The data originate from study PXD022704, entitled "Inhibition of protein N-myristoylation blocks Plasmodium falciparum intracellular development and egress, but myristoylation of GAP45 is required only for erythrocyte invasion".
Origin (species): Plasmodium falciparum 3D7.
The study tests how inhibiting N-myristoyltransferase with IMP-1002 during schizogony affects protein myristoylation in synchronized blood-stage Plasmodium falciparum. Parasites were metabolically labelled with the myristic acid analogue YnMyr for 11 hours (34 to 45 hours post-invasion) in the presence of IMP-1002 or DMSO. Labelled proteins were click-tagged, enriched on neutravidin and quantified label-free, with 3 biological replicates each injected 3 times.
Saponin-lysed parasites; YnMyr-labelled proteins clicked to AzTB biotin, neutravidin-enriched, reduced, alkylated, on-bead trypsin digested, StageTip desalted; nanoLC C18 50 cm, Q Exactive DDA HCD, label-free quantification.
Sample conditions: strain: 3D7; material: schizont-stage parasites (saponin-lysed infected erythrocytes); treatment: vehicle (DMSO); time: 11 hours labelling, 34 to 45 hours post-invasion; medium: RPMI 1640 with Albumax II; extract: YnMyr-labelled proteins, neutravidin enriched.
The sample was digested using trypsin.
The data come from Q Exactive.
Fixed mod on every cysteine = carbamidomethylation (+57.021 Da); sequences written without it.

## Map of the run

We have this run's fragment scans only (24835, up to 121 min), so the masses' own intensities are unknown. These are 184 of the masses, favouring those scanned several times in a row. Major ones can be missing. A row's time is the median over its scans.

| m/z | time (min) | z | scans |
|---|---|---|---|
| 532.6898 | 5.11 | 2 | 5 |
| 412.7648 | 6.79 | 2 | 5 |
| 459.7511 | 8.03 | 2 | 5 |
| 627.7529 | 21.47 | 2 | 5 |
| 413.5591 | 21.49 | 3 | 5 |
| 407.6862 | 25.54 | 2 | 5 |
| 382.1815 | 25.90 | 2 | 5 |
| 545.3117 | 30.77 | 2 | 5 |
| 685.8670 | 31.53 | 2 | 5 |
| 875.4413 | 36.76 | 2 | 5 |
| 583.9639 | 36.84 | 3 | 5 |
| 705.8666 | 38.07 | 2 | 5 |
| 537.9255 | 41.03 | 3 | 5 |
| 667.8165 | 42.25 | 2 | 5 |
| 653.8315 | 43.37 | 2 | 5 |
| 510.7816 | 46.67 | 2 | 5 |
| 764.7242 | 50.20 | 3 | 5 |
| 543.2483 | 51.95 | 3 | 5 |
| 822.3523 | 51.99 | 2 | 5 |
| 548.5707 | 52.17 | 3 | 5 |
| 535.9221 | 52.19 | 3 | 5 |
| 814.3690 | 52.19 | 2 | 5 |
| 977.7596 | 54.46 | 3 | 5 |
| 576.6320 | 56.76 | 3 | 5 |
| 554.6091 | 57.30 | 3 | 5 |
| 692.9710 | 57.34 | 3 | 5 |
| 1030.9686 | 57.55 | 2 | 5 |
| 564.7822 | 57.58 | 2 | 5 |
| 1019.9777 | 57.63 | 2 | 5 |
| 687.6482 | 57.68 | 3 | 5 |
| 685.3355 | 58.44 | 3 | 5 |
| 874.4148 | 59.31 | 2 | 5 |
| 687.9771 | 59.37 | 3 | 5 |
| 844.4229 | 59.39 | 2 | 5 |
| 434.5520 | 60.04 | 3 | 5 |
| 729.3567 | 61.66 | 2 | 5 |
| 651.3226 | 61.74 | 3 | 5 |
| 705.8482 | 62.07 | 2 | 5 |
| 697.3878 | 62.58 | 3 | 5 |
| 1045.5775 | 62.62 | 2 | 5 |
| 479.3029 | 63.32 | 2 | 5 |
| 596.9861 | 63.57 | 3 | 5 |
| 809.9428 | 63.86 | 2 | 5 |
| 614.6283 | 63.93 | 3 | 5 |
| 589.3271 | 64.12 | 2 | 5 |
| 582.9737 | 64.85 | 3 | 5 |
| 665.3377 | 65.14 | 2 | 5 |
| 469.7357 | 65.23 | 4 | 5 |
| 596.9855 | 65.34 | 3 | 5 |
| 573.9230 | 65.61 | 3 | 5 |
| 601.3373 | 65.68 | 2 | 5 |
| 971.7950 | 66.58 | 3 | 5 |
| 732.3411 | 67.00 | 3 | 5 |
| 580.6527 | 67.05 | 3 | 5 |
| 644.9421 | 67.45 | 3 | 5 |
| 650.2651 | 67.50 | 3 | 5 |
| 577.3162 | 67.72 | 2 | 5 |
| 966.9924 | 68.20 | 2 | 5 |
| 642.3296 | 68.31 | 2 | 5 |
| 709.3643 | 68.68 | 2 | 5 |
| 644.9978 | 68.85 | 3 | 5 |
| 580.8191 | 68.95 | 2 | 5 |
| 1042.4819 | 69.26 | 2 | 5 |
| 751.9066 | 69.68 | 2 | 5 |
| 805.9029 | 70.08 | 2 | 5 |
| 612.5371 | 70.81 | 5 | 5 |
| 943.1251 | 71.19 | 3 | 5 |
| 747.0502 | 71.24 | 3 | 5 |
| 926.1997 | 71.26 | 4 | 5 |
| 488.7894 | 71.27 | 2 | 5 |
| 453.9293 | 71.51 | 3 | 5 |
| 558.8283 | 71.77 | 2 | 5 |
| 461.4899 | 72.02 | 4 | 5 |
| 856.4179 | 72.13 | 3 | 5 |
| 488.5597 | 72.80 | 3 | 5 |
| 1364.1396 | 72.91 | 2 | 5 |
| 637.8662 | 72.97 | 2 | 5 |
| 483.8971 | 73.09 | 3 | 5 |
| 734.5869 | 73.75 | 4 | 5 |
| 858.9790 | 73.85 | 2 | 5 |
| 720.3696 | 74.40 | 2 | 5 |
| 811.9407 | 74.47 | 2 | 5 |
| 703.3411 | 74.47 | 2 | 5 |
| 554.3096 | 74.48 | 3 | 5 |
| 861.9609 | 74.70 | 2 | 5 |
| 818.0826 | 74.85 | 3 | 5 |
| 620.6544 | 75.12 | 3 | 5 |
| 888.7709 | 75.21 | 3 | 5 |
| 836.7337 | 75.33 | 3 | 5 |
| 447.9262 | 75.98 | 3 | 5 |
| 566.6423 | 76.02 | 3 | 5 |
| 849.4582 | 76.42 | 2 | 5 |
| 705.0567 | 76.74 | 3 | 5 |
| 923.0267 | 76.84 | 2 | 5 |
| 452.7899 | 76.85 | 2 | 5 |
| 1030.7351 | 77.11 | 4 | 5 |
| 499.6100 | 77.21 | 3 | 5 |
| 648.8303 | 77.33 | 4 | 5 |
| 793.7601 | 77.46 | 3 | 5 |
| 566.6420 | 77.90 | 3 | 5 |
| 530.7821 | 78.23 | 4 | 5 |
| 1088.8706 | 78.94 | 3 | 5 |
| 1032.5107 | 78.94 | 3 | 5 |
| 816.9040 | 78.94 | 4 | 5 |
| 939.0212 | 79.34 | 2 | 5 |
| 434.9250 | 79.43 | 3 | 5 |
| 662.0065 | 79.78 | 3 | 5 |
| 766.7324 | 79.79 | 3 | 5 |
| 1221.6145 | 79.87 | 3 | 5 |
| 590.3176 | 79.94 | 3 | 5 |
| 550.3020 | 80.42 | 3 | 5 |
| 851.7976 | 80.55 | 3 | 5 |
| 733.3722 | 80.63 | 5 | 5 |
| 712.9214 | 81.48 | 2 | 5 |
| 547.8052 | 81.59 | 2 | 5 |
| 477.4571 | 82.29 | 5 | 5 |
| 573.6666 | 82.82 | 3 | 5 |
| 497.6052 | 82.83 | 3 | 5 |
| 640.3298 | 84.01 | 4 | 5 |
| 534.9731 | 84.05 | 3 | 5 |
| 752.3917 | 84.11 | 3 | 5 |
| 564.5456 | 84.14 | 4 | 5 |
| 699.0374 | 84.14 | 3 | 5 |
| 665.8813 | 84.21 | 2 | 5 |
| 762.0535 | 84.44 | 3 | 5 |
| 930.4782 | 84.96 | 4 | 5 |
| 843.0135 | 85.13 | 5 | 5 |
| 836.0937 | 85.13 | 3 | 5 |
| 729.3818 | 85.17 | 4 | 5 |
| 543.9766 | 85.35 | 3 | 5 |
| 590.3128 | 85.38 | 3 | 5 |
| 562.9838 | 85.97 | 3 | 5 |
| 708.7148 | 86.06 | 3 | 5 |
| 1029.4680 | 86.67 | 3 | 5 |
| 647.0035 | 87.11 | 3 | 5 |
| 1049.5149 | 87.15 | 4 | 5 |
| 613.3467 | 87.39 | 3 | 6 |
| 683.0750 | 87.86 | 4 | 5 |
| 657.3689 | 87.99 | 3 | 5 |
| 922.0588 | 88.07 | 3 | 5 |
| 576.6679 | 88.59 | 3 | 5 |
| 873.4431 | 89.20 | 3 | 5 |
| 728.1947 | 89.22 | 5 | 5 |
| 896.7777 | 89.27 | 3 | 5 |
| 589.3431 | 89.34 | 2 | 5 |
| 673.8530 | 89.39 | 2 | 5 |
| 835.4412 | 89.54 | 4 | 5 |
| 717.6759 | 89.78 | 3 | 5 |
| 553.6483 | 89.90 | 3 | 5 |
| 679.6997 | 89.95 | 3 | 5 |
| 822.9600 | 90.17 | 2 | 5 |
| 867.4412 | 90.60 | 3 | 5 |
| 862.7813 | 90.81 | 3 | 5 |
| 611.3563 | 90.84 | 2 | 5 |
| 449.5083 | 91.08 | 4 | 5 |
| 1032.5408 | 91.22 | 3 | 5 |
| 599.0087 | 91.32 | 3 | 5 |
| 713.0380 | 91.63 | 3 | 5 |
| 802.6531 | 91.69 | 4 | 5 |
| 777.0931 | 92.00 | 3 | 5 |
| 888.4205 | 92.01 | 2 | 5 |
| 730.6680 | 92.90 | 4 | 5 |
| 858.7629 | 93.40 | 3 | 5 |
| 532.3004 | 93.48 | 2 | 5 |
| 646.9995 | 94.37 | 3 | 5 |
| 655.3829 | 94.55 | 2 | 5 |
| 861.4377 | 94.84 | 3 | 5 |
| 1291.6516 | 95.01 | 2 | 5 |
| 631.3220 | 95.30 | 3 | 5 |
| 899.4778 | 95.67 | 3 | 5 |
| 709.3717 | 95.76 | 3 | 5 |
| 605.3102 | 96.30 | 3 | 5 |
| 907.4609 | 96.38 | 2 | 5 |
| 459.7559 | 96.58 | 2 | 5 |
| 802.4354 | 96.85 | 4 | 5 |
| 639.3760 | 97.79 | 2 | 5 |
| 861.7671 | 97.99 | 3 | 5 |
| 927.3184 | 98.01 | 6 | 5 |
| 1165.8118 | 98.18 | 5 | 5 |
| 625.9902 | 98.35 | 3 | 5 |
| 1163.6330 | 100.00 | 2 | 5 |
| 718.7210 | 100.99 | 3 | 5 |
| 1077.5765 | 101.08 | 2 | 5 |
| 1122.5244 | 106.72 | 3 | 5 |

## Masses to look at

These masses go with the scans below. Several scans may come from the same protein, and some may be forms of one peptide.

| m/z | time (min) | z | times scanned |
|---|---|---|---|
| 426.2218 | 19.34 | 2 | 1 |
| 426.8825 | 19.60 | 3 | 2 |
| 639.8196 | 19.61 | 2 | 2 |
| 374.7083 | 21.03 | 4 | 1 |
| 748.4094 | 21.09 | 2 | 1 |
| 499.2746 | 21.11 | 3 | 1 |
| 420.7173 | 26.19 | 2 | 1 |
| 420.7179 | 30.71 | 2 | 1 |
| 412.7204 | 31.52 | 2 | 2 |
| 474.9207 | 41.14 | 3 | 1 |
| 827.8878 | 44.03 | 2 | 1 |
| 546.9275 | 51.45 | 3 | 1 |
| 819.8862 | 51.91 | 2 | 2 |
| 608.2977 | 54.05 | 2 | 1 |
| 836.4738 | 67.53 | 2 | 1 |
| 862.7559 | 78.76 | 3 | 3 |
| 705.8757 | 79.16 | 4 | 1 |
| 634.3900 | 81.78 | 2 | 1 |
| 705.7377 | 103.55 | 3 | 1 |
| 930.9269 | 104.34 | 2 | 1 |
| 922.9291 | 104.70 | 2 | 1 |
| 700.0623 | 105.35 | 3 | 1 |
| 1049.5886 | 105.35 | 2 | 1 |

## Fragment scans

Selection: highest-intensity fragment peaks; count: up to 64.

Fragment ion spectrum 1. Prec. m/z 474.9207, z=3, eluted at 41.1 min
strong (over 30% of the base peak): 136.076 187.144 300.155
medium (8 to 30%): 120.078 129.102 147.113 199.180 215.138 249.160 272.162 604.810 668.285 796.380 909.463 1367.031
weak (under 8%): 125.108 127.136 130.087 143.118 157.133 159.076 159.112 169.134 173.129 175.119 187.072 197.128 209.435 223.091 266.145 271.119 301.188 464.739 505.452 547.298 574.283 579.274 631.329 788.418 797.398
ID: TIDAIIKDDQYK 99%
Annotation: y1-H2O = 129.102 | y1-NH3 = 130.087 | Y immonium = 136.076 | y1 = 147.113 | int(DA-CO) = 159.076 | int(DA) = 187.072 | a2 = 187.144 | b2-H2O = 197.128 | b2 = 215.138 | int(IDA) = 300.155 | y9(2+) = 547.298 | y10(2+) = 604.810 | y5 = 668.285 | y6 = 796.380 | y7 = 909.463

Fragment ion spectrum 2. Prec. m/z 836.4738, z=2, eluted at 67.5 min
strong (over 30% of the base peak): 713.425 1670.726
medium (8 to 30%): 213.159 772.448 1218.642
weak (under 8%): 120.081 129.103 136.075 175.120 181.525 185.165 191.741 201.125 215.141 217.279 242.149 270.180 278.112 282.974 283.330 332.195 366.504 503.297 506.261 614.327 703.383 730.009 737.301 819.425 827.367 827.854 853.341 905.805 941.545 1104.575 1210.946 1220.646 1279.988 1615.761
ID: VILQNYDIPIVQTR 90%
Annotation: Y immonium = 136.075 | y1 = 175.120 | a2 = 185.165 | b2 = 213.159 | y4 = 503.297 | y6 = 713.425 | y8 = 941.545 | y10 = 1218.642

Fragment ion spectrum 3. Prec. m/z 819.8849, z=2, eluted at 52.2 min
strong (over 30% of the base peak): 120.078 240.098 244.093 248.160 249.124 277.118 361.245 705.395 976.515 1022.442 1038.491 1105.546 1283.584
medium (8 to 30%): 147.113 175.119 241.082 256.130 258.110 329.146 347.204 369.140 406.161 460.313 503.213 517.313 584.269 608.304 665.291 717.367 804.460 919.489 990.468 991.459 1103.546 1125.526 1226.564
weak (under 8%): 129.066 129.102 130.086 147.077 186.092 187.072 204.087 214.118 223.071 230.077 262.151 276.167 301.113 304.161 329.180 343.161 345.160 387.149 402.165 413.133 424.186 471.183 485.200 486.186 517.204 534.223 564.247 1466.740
ID: FEEQEGDVNMVLTK 99%
Annotation: F immonium = 120.078 | y1-H2O = 129.102 | y1-NH3 = 130.086 | y1 = 147.113 | int(EG) = 187.072 | int(VN) = 214.118 | int(EQ-H2O) = 240.098 | y2 = 248.160 | a2 = 249.124 | int(EQ) = 258.110 | b2 = 277.118 | int(DVN) = 329.146 | int(VNM) = 345.160 | y3 = 361.245 | int(EEQ-H2O) = 369.140 | int(EEQ) = 387.149 | b3 = 406.161 | y4 = 460.313 | b4 = 534.223 | y11-H2O(2+) = 608.304 | y6 = 705.395 | y7 = 804.460 | y8 = 919.489 | y9 = 976.515 | y10 = 1105.546

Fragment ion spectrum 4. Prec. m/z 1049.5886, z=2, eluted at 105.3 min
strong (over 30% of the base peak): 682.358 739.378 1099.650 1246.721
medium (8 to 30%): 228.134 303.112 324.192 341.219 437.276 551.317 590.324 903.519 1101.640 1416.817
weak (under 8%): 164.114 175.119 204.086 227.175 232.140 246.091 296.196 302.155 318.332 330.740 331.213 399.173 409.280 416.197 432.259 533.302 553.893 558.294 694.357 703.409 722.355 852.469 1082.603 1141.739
ID: [Gln->pyro-Glu]-QVILNMGLFPVSLLGTTVGR 99%
Annotation: y1 = 175.119 | int(IL) = 227.175 | int(LN) = 228.134 | y2 = 232.140 | int(NM) = 246.091 | a3 = 296.196 | int(MGL) = 302.155 | int(NMG) = 303.112 | b3 = 324.192 | y3 = 331.213 | int(ILN) = 341.219 | a4 = 409.280 | int(LNMG) = 416.197 | y4 = 432.259 | b4 = 437.276 | y5 = 533.302 | b5 = 551.317 | y6 = 590.324 | b6 = 682.358 | y7 = 703.409 | b7-NH3 = 722.355 | b7 = 739.378 | b8 = 852.469 | y9 = 903.519 | y11-NH3 = 1082.603 | y11 = 1099.650 | y12 = 1246.721 | y14 = 1416.817

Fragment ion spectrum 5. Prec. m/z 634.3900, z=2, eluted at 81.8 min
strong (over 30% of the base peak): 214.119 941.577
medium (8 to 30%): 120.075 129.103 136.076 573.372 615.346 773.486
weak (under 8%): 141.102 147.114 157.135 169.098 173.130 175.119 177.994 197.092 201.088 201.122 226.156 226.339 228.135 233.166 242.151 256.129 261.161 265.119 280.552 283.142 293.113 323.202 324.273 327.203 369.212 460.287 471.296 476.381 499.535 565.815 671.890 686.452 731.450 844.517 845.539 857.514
ID: VNLPASLLATLR 99%
Annotation: int(PA-CO) = 141.102 | int(PA) = 169.098 | int(SL-CO) = 173.130 | y1 = 175.119 | b2-NH3 = 197.092 | int(SL) = 201.122 | b2 = 214.119 | int(NL) = 228.135 | int(PAS) = 256.129 | b3 = 327.203 | int(LPAS) = 369.212 | y4 = 460.287 | y9(2+) = 471.296 | y5 = 573.372 | y6 = 686.452 | y7 = 773.486 | y8 = 844.517 | y9 = 941.577

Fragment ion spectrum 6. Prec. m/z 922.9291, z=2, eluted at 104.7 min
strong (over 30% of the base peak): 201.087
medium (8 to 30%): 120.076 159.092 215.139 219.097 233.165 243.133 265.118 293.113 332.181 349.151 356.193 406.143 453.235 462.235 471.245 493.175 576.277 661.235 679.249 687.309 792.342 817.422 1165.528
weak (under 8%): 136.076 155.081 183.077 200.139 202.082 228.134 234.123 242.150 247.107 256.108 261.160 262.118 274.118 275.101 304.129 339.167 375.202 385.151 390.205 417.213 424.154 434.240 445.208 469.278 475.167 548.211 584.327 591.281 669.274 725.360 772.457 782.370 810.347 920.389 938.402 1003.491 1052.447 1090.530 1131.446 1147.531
ID: EYMSWLQNISNFIEA 99%
Annotation: Y immonium = 136.076 | W immonium = 159.092 | int(NI-CO) = 200.139 | y2-H2O = 201.087 | int(SN) = 202.082 | int(IE-CO) = 215.139 | y2 = 219.097 | int(NI) = 228.134 | int(FI-CO) = 233.165 | int(NF-CO) = 234.123 | int(LQ) = 242.150 | int(IE) = 243.133 | int(SW-H2O) = 256.108 | int(FI) = 261.160 | int(NF) = 262.118 | a2 = 265.118 | int(SW) = 274.118 | b2-H2O = 275.101 | b2 = 293.113 | y3 = 332.181 | int(SNF) = 349.151 | int(LQN) = 356.193 | int(NFI) = 375.202 | b3-H2O = 406.143 | b3 = 424.154 | int(ISNF) = 462.235 | int(LQNI) = 469.278 | b4-H2O = 493.175 | b5-H2O = 679.249 | b6-H2O = 792.342 | b6 = 810.347 | b7-H2O = 920.389 | b7 = 938.402 | b8 = 1052.447 | b9-H2O = 1147.531 | b9 = 1165.528

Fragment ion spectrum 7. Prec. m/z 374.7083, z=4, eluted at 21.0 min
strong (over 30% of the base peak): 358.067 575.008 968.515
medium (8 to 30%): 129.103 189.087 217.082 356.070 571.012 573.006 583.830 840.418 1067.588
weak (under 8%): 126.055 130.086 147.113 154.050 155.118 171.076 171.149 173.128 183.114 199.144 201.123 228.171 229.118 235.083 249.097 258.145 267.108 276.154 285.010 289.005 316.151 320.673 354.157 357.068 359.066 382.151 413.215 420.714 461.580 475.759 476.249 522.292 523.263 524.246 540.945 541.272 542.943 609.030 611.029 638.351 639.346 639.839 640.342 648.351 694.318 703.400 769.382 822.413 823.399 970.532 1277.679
ID: LSEVVKAEVQHEK 99%
Annotation: y1-H2O = 129.103 | y1-NH3 = 130.086 | y1 = 147.113 | a2 = 173.128 | b2-H2O = 183.114 | b2 = 201.123 | y2-H2O = 258.145 | y2 = 276.154 | int(SEV) = 316.151 | y5(2+) = 320.673 | y3 = 413.215 | y7(2+) = 420.714 | y12(3+) = 461.580 | y8-H2O(2+) = 475.759 | y8-NH3(2+) = 476.249 | y4-H2O = 523.263 | y4-NH3 = 524.246 | y4 = 541.272 | y10(2+) = 583.830 | y11-H2O(2+) = 639.346 | y11-NH3(2+) = 639.839 | y5 = 640.342 | y11(2+) = 648.351 | y6 = 769.382 | y7-H2O = 822.413 | y7-NH3 = 823.399 | y7 = 840.418 | y8 = 968.515 | y9 = 1067.588 | y11-H2O = 1277.679

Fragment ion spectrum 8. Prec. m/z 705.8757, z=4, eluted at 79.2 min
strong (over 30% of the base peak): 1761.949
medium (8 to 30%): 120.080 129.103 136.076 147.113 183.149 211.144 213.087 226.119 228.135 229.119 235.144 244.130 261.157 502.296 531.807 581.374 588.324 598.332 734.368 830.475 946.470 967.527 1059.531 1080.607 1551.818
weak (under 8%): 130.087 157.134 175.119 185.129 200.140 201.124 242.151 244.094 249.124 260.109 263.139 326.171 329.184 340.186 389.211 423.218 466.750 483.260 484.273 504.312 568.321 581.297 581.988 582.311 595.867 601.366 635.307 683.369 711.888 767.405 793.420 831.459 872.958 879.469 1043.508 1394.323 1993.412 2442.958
ID: YVDKEVPDLPLENLDIHTQVLQNK 99%
Annotation: y1-H2O = 129.103 | y1-NH3 = 130.087 | Y immonium = 136.076 | y1 = 147.113 | int(LP-CO) = 183.149 | int(NL-CO) = 200.140 | int(EV-CO) = 201.124 | int(LP) = 211.144 | int(PD) = 213.087 | int(NL) = 228.135 | int(EV) = 229.119 | a2 = 235.144 | int(LQ) = 242.151 | int(EN) = 244.094 | y2-NH3 = 244.130 | y2 = 261.157 | b2 = 263.139 | int(EVP) = 326.171 | int(TQV) = 329.184 | int(PLE) = 340.186 | y3 = 389.211 | y8(2+) = 484.273 | y4 = 502.296 | y9-H2O(2+) = 531.807 | y10(2+) = 598.332 | y5 = 601.366 | b5 = 635.307 | y12(2+) = 711.888 | b6 = 734.368 | y13-H2O(2+) = 767.405 | y7 = 830.475 | y15-NH3(2+) = 872.958 | b8 = 946.470 | y8 = 967.527 | b9 = 1059.531 | y9 = 1080.607 | y13 = 1551.818 | y15 = 1761.949

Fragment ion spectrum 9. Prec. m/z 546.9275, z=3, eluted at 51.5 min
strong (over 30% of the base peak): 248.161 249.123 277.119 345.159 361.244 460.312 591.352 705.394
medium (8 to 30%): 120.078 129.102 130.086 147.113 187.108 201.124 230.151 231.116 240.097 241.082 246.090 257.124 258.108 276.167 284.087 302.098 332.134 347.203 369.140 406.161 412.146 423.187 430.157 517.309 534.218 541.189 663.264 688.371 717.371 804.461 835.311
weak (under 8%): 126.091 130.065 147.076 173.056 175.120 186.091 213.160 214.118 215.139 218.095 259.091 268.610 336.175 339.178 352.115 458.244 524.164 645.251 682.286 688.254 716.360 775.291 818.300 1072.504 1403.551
The same neutral mass as scan 3, at another charge. Shared peaks include that scan's b3, b4, y1, y2, y3, y4, y6 and y7.
ID: FEEQEGDVNMVLTK 99%
Annotation: y1-H2O = 129.102 | y1-NH3 = 130.086 | y1 = 147.113 | int(GD) = 173.056 | int(VL) = 213.160 | int(VN) = 214.118 | int(LT) = 215.139 | int(NM-CO) = 218.095 | y2-H2O = 230.151 | int(MV) = 231.116 | int(EQ-H2O) = 240.097 | int(EE-H2O) = 241.082 | int(NM) = 246.090 | y2 = 248.161 | a2 = 249.123 | int(EQ) = 258.108 | int(EE) = 259.091 | b2 = 277.119 | int(EGD-H2O) = 284.087 | int(EGD) = 302.098 | int(VNM) = 345.159 | y3 = 361.244 | b3 = 406.161 | int(QEGD) = 430.157 | int(NMVL) = 458.244 | y4 = 460.312 | b4 = 534.218 | y5 = 591.352 | b5-H2O = 645.251 | b5 = 663.264 | y6-NH3 = 688.371 | y6 = 705.394 | y7 = 804.461 | b7 = 835.311

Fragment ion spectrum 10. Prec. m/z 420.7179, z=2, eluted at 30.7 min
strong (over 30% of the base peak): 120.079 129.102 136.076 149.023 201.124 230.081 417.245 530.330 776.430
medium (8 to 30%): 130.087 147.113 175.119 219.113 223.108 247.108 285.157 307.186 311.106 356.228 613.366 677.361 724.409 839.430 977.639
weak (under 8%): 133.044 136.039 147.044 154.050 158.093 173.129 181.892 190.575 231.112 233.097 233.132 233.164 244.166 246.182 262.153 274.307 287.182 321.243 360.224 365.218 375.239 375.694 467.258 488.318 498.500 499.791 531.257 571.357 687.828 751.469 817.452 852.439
ID: YM[Oxidation]IGNVK 99%
Annotation: y1-H2O = 129.102 | y1-NH3 = 130.087 | Y immonium = 136.076 | y1 = 147.113 | y2 = 246.182 | b2-CH4SO = 247.108 | int(IGN) = 285.157 | b2 = 311.106 | y3 = 360.224 | y4 = 417.245 | y5 = 530.330 | b5-CH4SO = 531.257 | y6-CH4SO = 613.366 | y6 = 677.361

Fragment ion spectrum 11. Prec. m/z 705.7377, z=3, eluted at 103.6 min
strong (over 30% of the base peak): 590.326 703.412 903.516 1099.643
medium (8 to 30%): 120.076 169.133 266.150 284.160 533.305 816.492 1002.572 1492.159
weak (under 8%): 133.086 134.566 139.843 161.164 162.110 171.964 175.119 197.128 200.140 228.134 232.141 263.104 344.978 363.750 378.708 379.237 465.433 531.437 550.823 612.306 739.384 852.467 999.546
Against scan 4, the neutral mass is about 17.03 Da heavier. Recurring here: that scan's y1, y2, y5, y6, y7, y9 and y11.
ID: QVILNMGLFPVSLLGTTVGR 90%
Annotation: int(PV-CO) = 169.133 | y1 = 175.119 | int(PV) = 197.128 | a2 = 200.140 | b2 = 228.134 | y2 = 232.141 | int(PVS-H2O) = 266.150 | int(PVS) = 284.160 | y5 = 533.305 | y6 = 590.326 | y7 = 703.412 | b7-NH3 = 739.384 | y8 = 816.492 | b8-NH3 = 852.467 | y9 = 903.516 | y11 = 1099.643

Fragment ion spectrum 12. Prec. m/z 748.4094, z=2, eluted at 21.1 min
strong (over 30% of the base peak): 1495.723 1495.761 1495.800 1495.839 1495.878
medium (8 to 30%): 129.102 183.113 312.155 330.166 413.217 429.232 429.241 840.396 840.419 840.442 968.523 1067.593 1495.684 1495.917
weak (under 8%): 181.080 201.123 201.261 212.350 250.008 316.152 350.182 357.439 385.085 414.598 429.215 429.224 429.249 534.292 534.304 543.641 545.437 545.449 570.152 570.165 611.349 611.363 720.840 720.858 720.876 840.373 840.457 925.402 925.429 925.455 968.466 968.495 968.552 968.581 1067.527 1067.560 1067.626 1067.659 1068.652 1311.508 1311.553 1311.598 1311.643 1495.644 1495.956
The same neutral mass as scan 7, at another charge and at about the same time. The peaks in common include scan 7's b2, y3, y7, y8 and y9.
ID: LSEVVKAEVQHEK 99%
Annotation: y1-H2O = 129.102 | b2-H2O = 183.113 | b2 = 201.123 | b3-H2O = 312.155 | b3 = 330.166 | y3 = 413.217 | b4 = 429.232 | y9(2+) = 534.292 | y7 = 840.419 | y8 = 968.523 | y9 = 1067.593

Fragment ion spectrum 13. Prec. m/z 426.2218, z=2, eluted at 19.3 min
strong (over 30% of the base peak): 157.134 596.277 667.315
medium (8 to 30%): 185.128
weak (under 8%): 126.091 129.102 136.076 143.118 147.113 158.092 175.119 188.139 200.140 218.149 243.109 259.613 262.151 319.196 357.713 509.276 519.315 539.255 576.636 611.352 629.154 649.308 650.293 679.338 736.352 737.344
ID: ALAGNYSR 99%
Annotation: Y immonium = 136.076 | a2 = 157.134 | y1-NH3 = 158.092 | y1 = 175.119 | b2 = 185.128 | int(AGN) = 243.109 | y2 = 262.151 | y4 = 539.255 | y5 = 596.277 | y6-H2O = 649.308 | y6-NH3 = 650.293 | y6 = 667.315

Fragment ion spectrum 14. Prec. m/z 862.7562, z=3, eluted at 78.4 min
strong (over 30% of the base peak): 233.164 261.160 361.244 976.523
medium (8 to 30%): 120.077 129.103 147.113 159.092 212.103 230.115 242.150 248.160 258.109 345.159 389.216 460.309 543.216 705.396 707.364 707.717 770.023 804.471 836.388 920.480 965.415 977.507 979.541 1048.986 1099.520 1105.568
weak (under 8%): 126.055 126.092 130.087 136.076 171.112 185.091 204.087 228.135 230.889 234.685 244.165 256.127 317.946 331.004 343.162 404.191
Relative to scan 9, the neutral mass is about 947.49 Da heavier. Shared peaks include that scan's y1, y2, y3, y4, y6 and y7.
ID: FLQTSGWKFEEQEGDVNMVLTK 99%
Annotation: y1-H2O = 129.103 | y1-NH3 = 130.087 | y1 = 147.113 | W immonium = 159.092 | int(QT-H2O) = 212.103 | int(QT) = 230.115 | a2 = 233.164 | int(LQ) = 242.150 | y2 = 248.160 | int(EQ) = 258.109 | b2 = 261.160 | int(VNM) = 345.159 | y3 = 361.244 | b3 = 389.216 | y4 = 460.309 | y6 = 705.396 | y7 = 804.471 | y9 = 976.523 | y18(2+) = 1048.986 | y19(2+) = 1099.520 | y10 = 1105.568

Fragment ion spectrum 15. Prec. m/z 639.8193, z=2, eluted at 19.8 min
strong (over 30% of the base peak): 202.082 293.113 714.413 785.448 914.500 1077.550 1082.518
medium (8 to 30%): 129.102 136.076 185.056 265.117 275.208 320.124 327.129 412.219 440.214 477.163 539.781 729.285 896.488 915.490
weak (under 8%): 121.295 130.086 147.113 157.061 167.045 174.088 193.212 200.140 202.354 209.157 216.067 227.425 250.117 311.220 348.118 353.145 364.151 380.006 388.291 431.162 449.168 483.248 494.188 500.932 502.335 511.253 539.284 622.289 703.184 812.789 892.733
ID: SNYEAPDNIKK 99%
Annotation: y1-H2O = 129.102 | y1-NH3 = 130.086 | Y immonium = 136.076 | y1 = 147.113 | a2 = 174.088 | b2-NH3 = 185.056 | b2 = 202.082 | int(YE-CO) = 265.117 | y2 = 275.208 | int(YE) = 293.113 | int(PDN) = 327.129 | b3-NH3 = 348.118 | int(YEA) = 364.151 | y3 = 388.291 | int(PDNI) = 440.214 | b4-NH3 = 477.163 | b4 = 494.188 | y4 = 502.335 | y9(2+) = 539.284 | y6 = 714.413 | y7 = 785.448 | y8-H2O = 896.488 | y8 = 914.500 | y9 = 1077.550

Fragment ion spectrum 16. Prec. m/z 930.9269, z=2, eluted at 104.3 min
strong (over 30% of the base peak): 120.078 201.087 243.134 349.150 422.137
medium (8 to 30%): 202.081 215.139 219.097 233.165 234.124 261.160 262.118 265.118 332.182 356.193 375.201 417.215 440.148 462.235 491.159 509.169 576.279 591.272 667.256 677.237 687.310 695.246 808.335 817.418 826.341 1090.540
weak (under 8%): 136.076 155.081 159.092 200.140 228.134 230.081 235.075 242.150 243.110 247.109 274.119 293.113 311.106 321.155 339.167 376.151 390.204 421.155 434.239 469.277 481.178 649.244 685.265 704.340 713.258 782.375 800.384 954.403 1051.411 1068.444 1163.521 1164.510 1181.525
Against scan 6, this peptide measures about 16.00 Da heavier. Shared peaks include scan 6's b2, y2 and y3. Moved by the same mass: that scan's b3 to 440.148, b6 to 826.341, b7 to 954.403, b8 to 1068.444, b9 to 1181.525.
ID: EYM[Oxidation]SWLQNISNFIEA 99%
Annotation: Y immonium = 136.076 | W immonium = 159.092 | int(NI-CO) = 200.140 | y2-H2O = 201.087 | int(SN) = 202.081 | int(IE-CO) = 215.139 | y2 = 219.097 | int(NI) = 228.134 | int(FI-CO) = 233.165 | int(NF-CO) = 234.124 | int(M[Oxidation]S) = 235.075 | int(LQ) = 242.150 | int(QN) = 243.110 | int(IE) = 243.134 | int(FI) = 261.160 | int(NF) = 262.118 | a2 = 265.118 | int(SW) = 274.119 | b2 = 293.113 | int(YM[Oxidation]) = 311.106 | y3 = 332.182 | int(SNF) = 349.150 | int(LQN) = 356.193 | int(NFI) = 375.201 | b3-CH4SO = 376.151 | int(FIE) = 390.204 | int(M[Oxidation]SW) = 421.155 | b3-H2O = 422.137 | b3 = 440.148 | int(ISNF) = 462.235 | int(LQNI) = 469.277 | b4-H2O = 509.169 | a5 = 685.265 | b5-H2O = 695.246 | b5 = 713.258 | b6-H2O = 808.335 | b6 = 826.341 | b7 = 954.403 | b8-NH3 = 1051.411 | b8 = 1068.444 | b9-H2O = 1163.521 | b9-NH3 = 1164.510 | b9 = 1181.525

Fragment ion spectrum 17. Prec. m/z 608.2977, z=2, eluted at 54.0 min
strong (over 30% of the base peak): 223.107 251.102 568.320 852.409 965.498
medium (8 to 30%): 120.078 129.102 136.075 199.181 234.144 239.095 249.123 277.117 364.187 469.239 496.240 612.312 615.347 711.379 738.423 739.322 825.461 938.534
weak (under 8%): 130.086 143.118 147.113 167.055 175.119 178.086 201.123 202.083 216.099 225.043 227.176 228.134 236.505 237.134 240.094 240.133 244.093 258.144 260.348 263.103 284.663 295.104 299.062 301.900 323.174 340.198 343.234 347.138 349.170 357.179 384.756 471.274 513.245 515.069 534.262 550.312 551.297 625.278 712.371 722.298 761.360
ID: SYILNEFDSK 99%
Annotation: y1-H2O = 129.102 | y1-NH3 = 130.086 | Y immonium = 136.075 | y1 = 147.113 | int(IL-CO) = 199.181 | int(NE-CO) = 216.099 | a2 = 223.107 | int(IL) = 227.176 | int(LN) = 228.134 | y2 = 234.144 | int(NE) = 244.093 | int(EF-CO) = 249.123 | b2 = 251.102 | int(FD) = 263.103 | int(EF) = 277.117 | y3 = 349.170 | int(LNE) = 357.179 | b3 = 364.187 | y4 = 496.240 | y5 = 625.278 | y6-NH3 = 722.298 | y6 = 739.322 | y7 = 852.409 | y8 = 965.498

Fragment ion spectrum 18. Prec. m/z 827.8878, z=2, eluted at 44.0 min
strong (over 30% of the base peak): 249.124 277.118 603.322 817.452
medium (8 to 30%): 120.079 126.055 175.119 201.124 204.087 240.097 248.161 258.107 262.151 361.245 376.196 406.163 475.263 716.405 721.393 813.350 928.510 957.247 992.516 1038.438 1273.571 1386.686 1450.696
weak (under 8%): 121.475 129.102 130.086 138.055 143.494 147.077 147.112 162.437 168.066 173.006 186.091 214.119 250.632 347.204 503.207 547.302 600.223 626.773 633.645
Relative to scan 9, this peptide measures about 16.00 Da heavier. Shared peaks include scan 9's b2, b3, y1, y2 and y3. Moved by the same mass: scan 9's y6 to 721.393.
ID: FEEQEGDVNM[Oxidation]VLTK 99%
Annotation: F immonium = 120.079 | y1-H2O = 129.102 | y1-NH3 = 130.086 | y1 = 147.112 | y2 = 248.161 | a2 = 249.124 | b2 = 277.118 | y3 = 361.245 | b3 = 406.163 | y6 = 721.393 | y9-CH4SO = 928.510 | y9 = 992.516

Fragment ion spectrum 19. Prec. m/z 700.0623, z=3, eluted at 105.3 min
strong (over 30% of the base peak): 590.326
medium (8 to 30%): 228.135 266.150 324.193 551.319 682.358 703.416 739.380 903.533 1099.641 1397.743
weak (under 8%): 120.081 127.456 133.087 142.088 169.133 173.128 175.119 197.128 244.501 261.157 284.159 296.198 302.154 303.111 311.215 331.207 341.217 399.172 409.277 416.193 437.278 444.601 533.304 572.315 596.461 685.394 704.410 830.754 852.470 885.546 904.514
The same neutral mass as scan 4, in a different charge state and at about the same time. Shared peaks include scan 4's b8, y1, y3, y5, y6, y7, y9 and y11.
ID: [Gln->pyro-Glu]-QVILNMGLFPVSLLGTTVGR 99%
Annotation: F immonium = 120.081 | int(PV-CO) = 169.133 | y1 = 175.119 | int(PV) = 197.128 | int(LN) = 228.135 | int(PVS-H2O) = 266.150 | int(PVS) = 284.159 | a3 = 296.198 | int(MGL) = 302.154 | int(NMG) = 303.111 | b3 = 324.193 | y3 = 331.207 | int(ILN) = 341.217 | int(LNMG) = 416.193 | b4 = 437.278 | y5 = 533.304 | b5 = 551.319 | y6-H2O = 572.315 | y6 = 590.326 | b6 = 682.358 | y7-H2O = 685.394 | y7 = 703.416 | b7 = 739.380 | b8 = 852.470 | y9 = 903.533 | y11 = 1099.641

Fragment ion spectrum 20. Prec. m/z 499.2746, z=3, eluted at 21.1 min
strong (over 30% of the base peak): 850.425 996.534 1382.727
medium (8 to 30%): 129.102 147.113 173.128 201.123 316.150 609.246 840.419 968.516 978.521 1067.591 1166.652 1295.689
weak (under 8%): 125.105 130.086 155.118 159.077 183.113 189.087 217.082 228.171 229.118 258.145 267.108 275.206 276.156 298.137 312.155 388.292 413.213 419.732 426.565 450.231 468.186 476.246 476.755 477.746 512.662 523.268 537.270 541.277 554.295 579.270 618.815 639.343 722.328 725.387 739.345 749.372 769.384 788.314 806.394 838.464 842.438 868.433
The same neutral mass as scan 7, in a different charge state and at about the same time. Shared peaks include scan 7's y1, y2, y3, y4, y6, y7, y8 and y9.
ID: LSEVVKAEVQHEK 99%
Annotation: y1-H2O = 129.102 | y1-NH3 = 130.086 | y1 = 147.113 | a2 = 173.128 | b2-H2O = 183.113 | int(SE-CO) = 189.087 | b2 = 201.123 | int(SE) = 217.082 | int(VK) = 228.171 | int(EV) = 229.118 | y2-H2O = 258.145 | int(HE) = 267.108 | y2 = 276.156 | int(SEV-H2O) = 298.137 | b3-H2O = 312.155 | int(SEV) = 316.150 | y3 = 413.213 | b8-H2O(2+) = 419.732 | y8-NH3(2+) = 476.246 | y4 = 541.277 | y11-H2O(2+) = 639.343 | y6 = 769.384 | b8-H2O = 838.464 | y7 = 840.419 | y8 = 968.516 | y9 = 1067.591 | y10 = 1166.652 | y11 = 1295.689 | y12 = 1382.727

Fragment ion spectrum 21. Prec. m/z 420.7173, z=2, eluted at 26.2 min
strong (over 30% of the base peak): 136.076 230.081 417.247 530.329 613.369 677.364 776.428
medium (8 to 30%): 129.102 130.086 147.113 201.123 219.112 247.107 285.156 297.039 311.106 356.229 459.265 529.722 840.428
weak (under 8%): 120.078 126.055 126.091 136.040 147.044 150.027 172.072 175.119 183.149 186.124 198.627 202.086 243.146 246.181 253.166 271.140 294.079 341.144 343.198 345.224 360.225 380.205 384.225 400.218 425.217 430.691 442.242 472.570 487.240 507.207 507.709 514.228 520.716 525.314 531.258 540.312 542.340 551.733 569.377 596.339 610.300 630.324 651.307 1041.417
Same precursor as scan 10, but 5 min earlier. Recurring here: that scan's b2, y1, y2, y3, y4, y5 and y6.
ID: YM[Oxidation]IGNVK 99%
Annotation: y1-H2O = 129.102 | y1-NH3 = 130.086 | Y immonium = 136.076 | y1 = 147.113 | y2 = 246.181 | b2-CH4SO = 247.107 | int(GNV) = 271.140 | int(IGN) = 285.156 | b2 = 311.106 | y3-NH3 = 343.198 | y3 = 360.225 | int(IGNV) = 384.225 | y4-NH3 = 400.218 | y4 = 417.247 | y5 = 530.329 | b5-CH4SO = 531.258 | y6-CH4SO = 613.369 | b6-CH4SO = 630.324 | y6 = 677.364 | precursor = 840.428

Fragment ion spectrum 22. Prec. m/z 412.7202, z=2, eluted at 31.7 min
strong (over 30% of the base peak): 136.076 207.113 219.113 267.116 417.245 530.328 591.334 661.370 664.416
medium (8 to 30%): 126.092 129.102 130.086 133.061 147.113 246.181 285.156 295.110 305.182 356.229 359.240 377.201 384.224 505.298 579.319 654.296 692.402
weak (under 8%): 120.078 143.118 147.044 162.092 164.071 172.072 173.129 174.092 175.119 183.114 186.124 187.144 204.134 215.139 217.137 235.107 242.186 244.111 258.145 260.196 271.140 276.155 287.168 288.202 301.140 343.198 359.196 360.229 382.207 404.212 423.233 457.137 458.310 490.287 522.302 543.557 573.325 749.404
Compared with scan 21, this peptide measures about 15.99 Da lighter. The peaks in common include scan 21's y1, y2, y4 and y5. Moved by the same mass: that scan's b2 to 295.110, y6 to 661.370.
ID: YMIGNVK 99%
Annotation: y1-H2O = 129.102 | y1-NH3 = 130.086 | Y immonium = 136.076 | y1 = 147.113 | y2 = 246.181 | a2 = 267.116 | int(GNV) = 271.140 | int(IGN) = 285.156 | b2 = 295.110 | y3-NH3 = 343.198 | int(IGNV) = 384.224 | y4 = 417.245 | y5 = 530.328 | y6 = 661.370

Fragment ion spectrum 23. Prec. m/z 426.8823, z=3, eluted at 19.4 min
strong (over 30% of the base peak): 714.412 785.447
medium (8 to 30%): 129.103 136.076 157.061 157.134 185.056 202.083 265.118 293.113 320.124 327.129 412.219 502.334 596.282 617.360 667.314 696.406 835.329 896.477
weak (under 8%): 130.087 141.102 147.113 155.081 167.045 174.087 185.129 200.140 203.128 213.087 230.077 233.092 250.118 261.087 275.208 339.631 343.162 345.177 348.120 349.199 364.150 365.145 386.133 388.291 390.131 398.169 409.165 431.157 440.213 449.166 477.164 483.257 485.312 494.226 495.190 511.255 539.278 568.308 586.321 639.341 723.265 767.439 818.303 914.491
The same neutral mass as scan 15, in a different charge state and at about the same time. The peaks in common include scan 15's y1, y2, y3, y4, y6, y7, y8 and y9(2+).
ID: SNYEAPDNIKK 99%
Annotation: y1-H2O = 129.103 | y1-NH3 = 130.087 | Y immonium = 136.076 | y1 = 147.113 | a2 = 174.087 | b2-NH3 = 185.056 | b2 = 202.083 | int(PD) = 213.087 | int(DN) = 230.077 | int(YE-CO) = 265.118 | y2 = 275.208 | int(YE) = 293.113 | int(PDN) = 327.129 | int(DNI) = 343.162 | b3-NH3 = 348.120 | y6-NH3(2+) = 349.199 | int(YEA) = 364.150 | b3 = 365.145 | y3 = 388.291 | int(APDN) = 398.169 | int(PDNI) = 440.213 | b4-NH3 = 477.164 | y4-NH3 = 485.312 | y4 = 502.334 | y9(2+) = 539.278 | int(PDNIK) = 568.308 | y5 = 617.360 | y6-H2O = 696.406 | y6 = 714.412 | y7-H2O = 767.439 | y7 = 785.447 | y8-H2O = 896.477 | y8 = 914.491

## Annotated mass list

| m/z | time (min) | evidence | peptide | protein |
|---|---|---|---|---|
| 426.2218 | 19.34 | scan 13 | ALAGNYSR | Succinyl-CoA ligase, putative (Q8IL89) |
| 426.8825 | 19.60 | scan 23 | SNYEAPDNIKK | Mitochondrial acidic protein MAM33, putative (Q8ILB6) |
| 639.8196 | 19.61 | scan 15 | SNYEAPDNIKK | Mitochondrial acidic protein MAM33, putative (Q8ILB6) |
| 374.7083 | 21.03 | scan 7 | LSEVVKAEVQHEK | Mitochondrial acidic protein MAM33, putative (Q8ILB6) |
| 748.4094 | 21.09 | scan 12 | LSEVVKAEVQHEK | Mitochondrial acidic protein MAM33, putative (Q8ILB6) |
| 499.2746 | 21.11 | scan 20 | LSEVVKAEVQHEK | Mitochondrial acidic protein MAM33, putative (Q8ILB6) |
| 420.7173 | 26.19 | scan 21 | YM[Oxidation]IGNVK | Mitochondrial acidic protein MAM33, putative (Q8ILB6) |
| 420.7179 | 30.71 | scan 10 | YM[Oxidation]IGNVK | Mitochondrial acidic protein MAM33, putative (Q8ILB6) |
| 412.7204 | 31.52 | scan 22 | YMIGNVK | Mitochondrial acidic protein MAM33, putative (Q8ILB6) |
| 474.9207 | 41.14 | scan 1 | TIDAIIKDDQYK | Succinyl-CoA ligase, putative (Q8IL89) |
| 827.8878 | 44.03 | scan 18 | FEEQEGDVNM[Oxidation]VLTK | Mitochondrial acidic protein MAM33, putative (Q8ILB6) |
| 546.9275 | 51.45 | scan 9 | FEEQEGDVNMVLTK | Mitochondrial acidic protein MAM33, putative (Q8ILB6) |
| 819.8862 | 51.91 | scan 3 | FEEQEGDVNMVLTK | Mitochondrial acidic protein MAM33, putative (Q8ILB6) |
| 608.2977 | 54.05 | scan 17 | SYILNEFDSK | Succinyl-CoA ligase, putative (Q8IL89) |
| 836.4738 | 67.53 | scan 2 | VILQNYDIPIVQTR | Succinyl-CoA ligase, putative (Q8IL89) |
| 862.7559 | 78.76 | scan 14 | FLQTSGWKFEEQEGDVNMVLTK | Mitochondrial acidic protein MAM33, putative (Q8ILB6) |
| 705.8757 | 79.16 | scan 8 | YVDKEVPDLPLENLDIHTQVLQNK | Inner membrane complex protein (Q8I3N7) |
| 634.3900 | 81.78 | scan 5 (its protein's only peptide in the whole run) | VNLPASLLATLR | Translation elongation factor P/YeiP central domain-containing protein (Q8I318) (rests on one peptide) |
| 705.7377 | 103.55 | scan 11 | QVILNMGLFPVSLLGTTVGR | Inner membrane complex protein (Q8I3N7) |
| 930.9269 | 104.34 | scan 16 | EYM[Oxidation]SWLQNISNFIEA | Mitochondrial acidic protein MAM33, putative (Q8ILB6) |
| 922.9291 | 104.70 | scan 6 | EYMSWLQNISNFIEA | Mitochondrial acidic protein MAM33, putative (Q8ILB6) |
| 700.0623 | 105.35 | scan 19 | [Gln->pyro-Glu]-QVILNMGLFPVSLLGTTVGR | Inner membrane complex protein (Q8I3N7) |
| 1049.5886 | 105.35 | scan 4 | [Gln->pyro-Glu]-QVILNMGLFPVSLLGTTVGR | Inner membrane complex protein (Q8I3N7) |

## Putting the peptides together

- Scans 1, 2, 13 and 17: 4 peptides of Succinyl-CoA ligase, putative (PF3D7_1437700, Q8IL89). These scans cover residues 398-409, 546-569 and 705-712 of its 973 residues.
- Scans 3, 6, 7, 9, 10, 12, 14, 15, 16, 18, 20, 21, 22 and 23: 6 peptides of Mitochondrial acidic protein MAM33, putative (PF3D7_1434800, Q8ILB6). These scans cover residues 69-114, 174-180 and 238-252 of its 252 residues.
- Scans 4, 8, 11 and 19: 2 peptides of Inner membrane complex protein (PF3D7_0522600, Q8I3N7). These scans cover residues 363-386 and 391-410 of its 483 residues.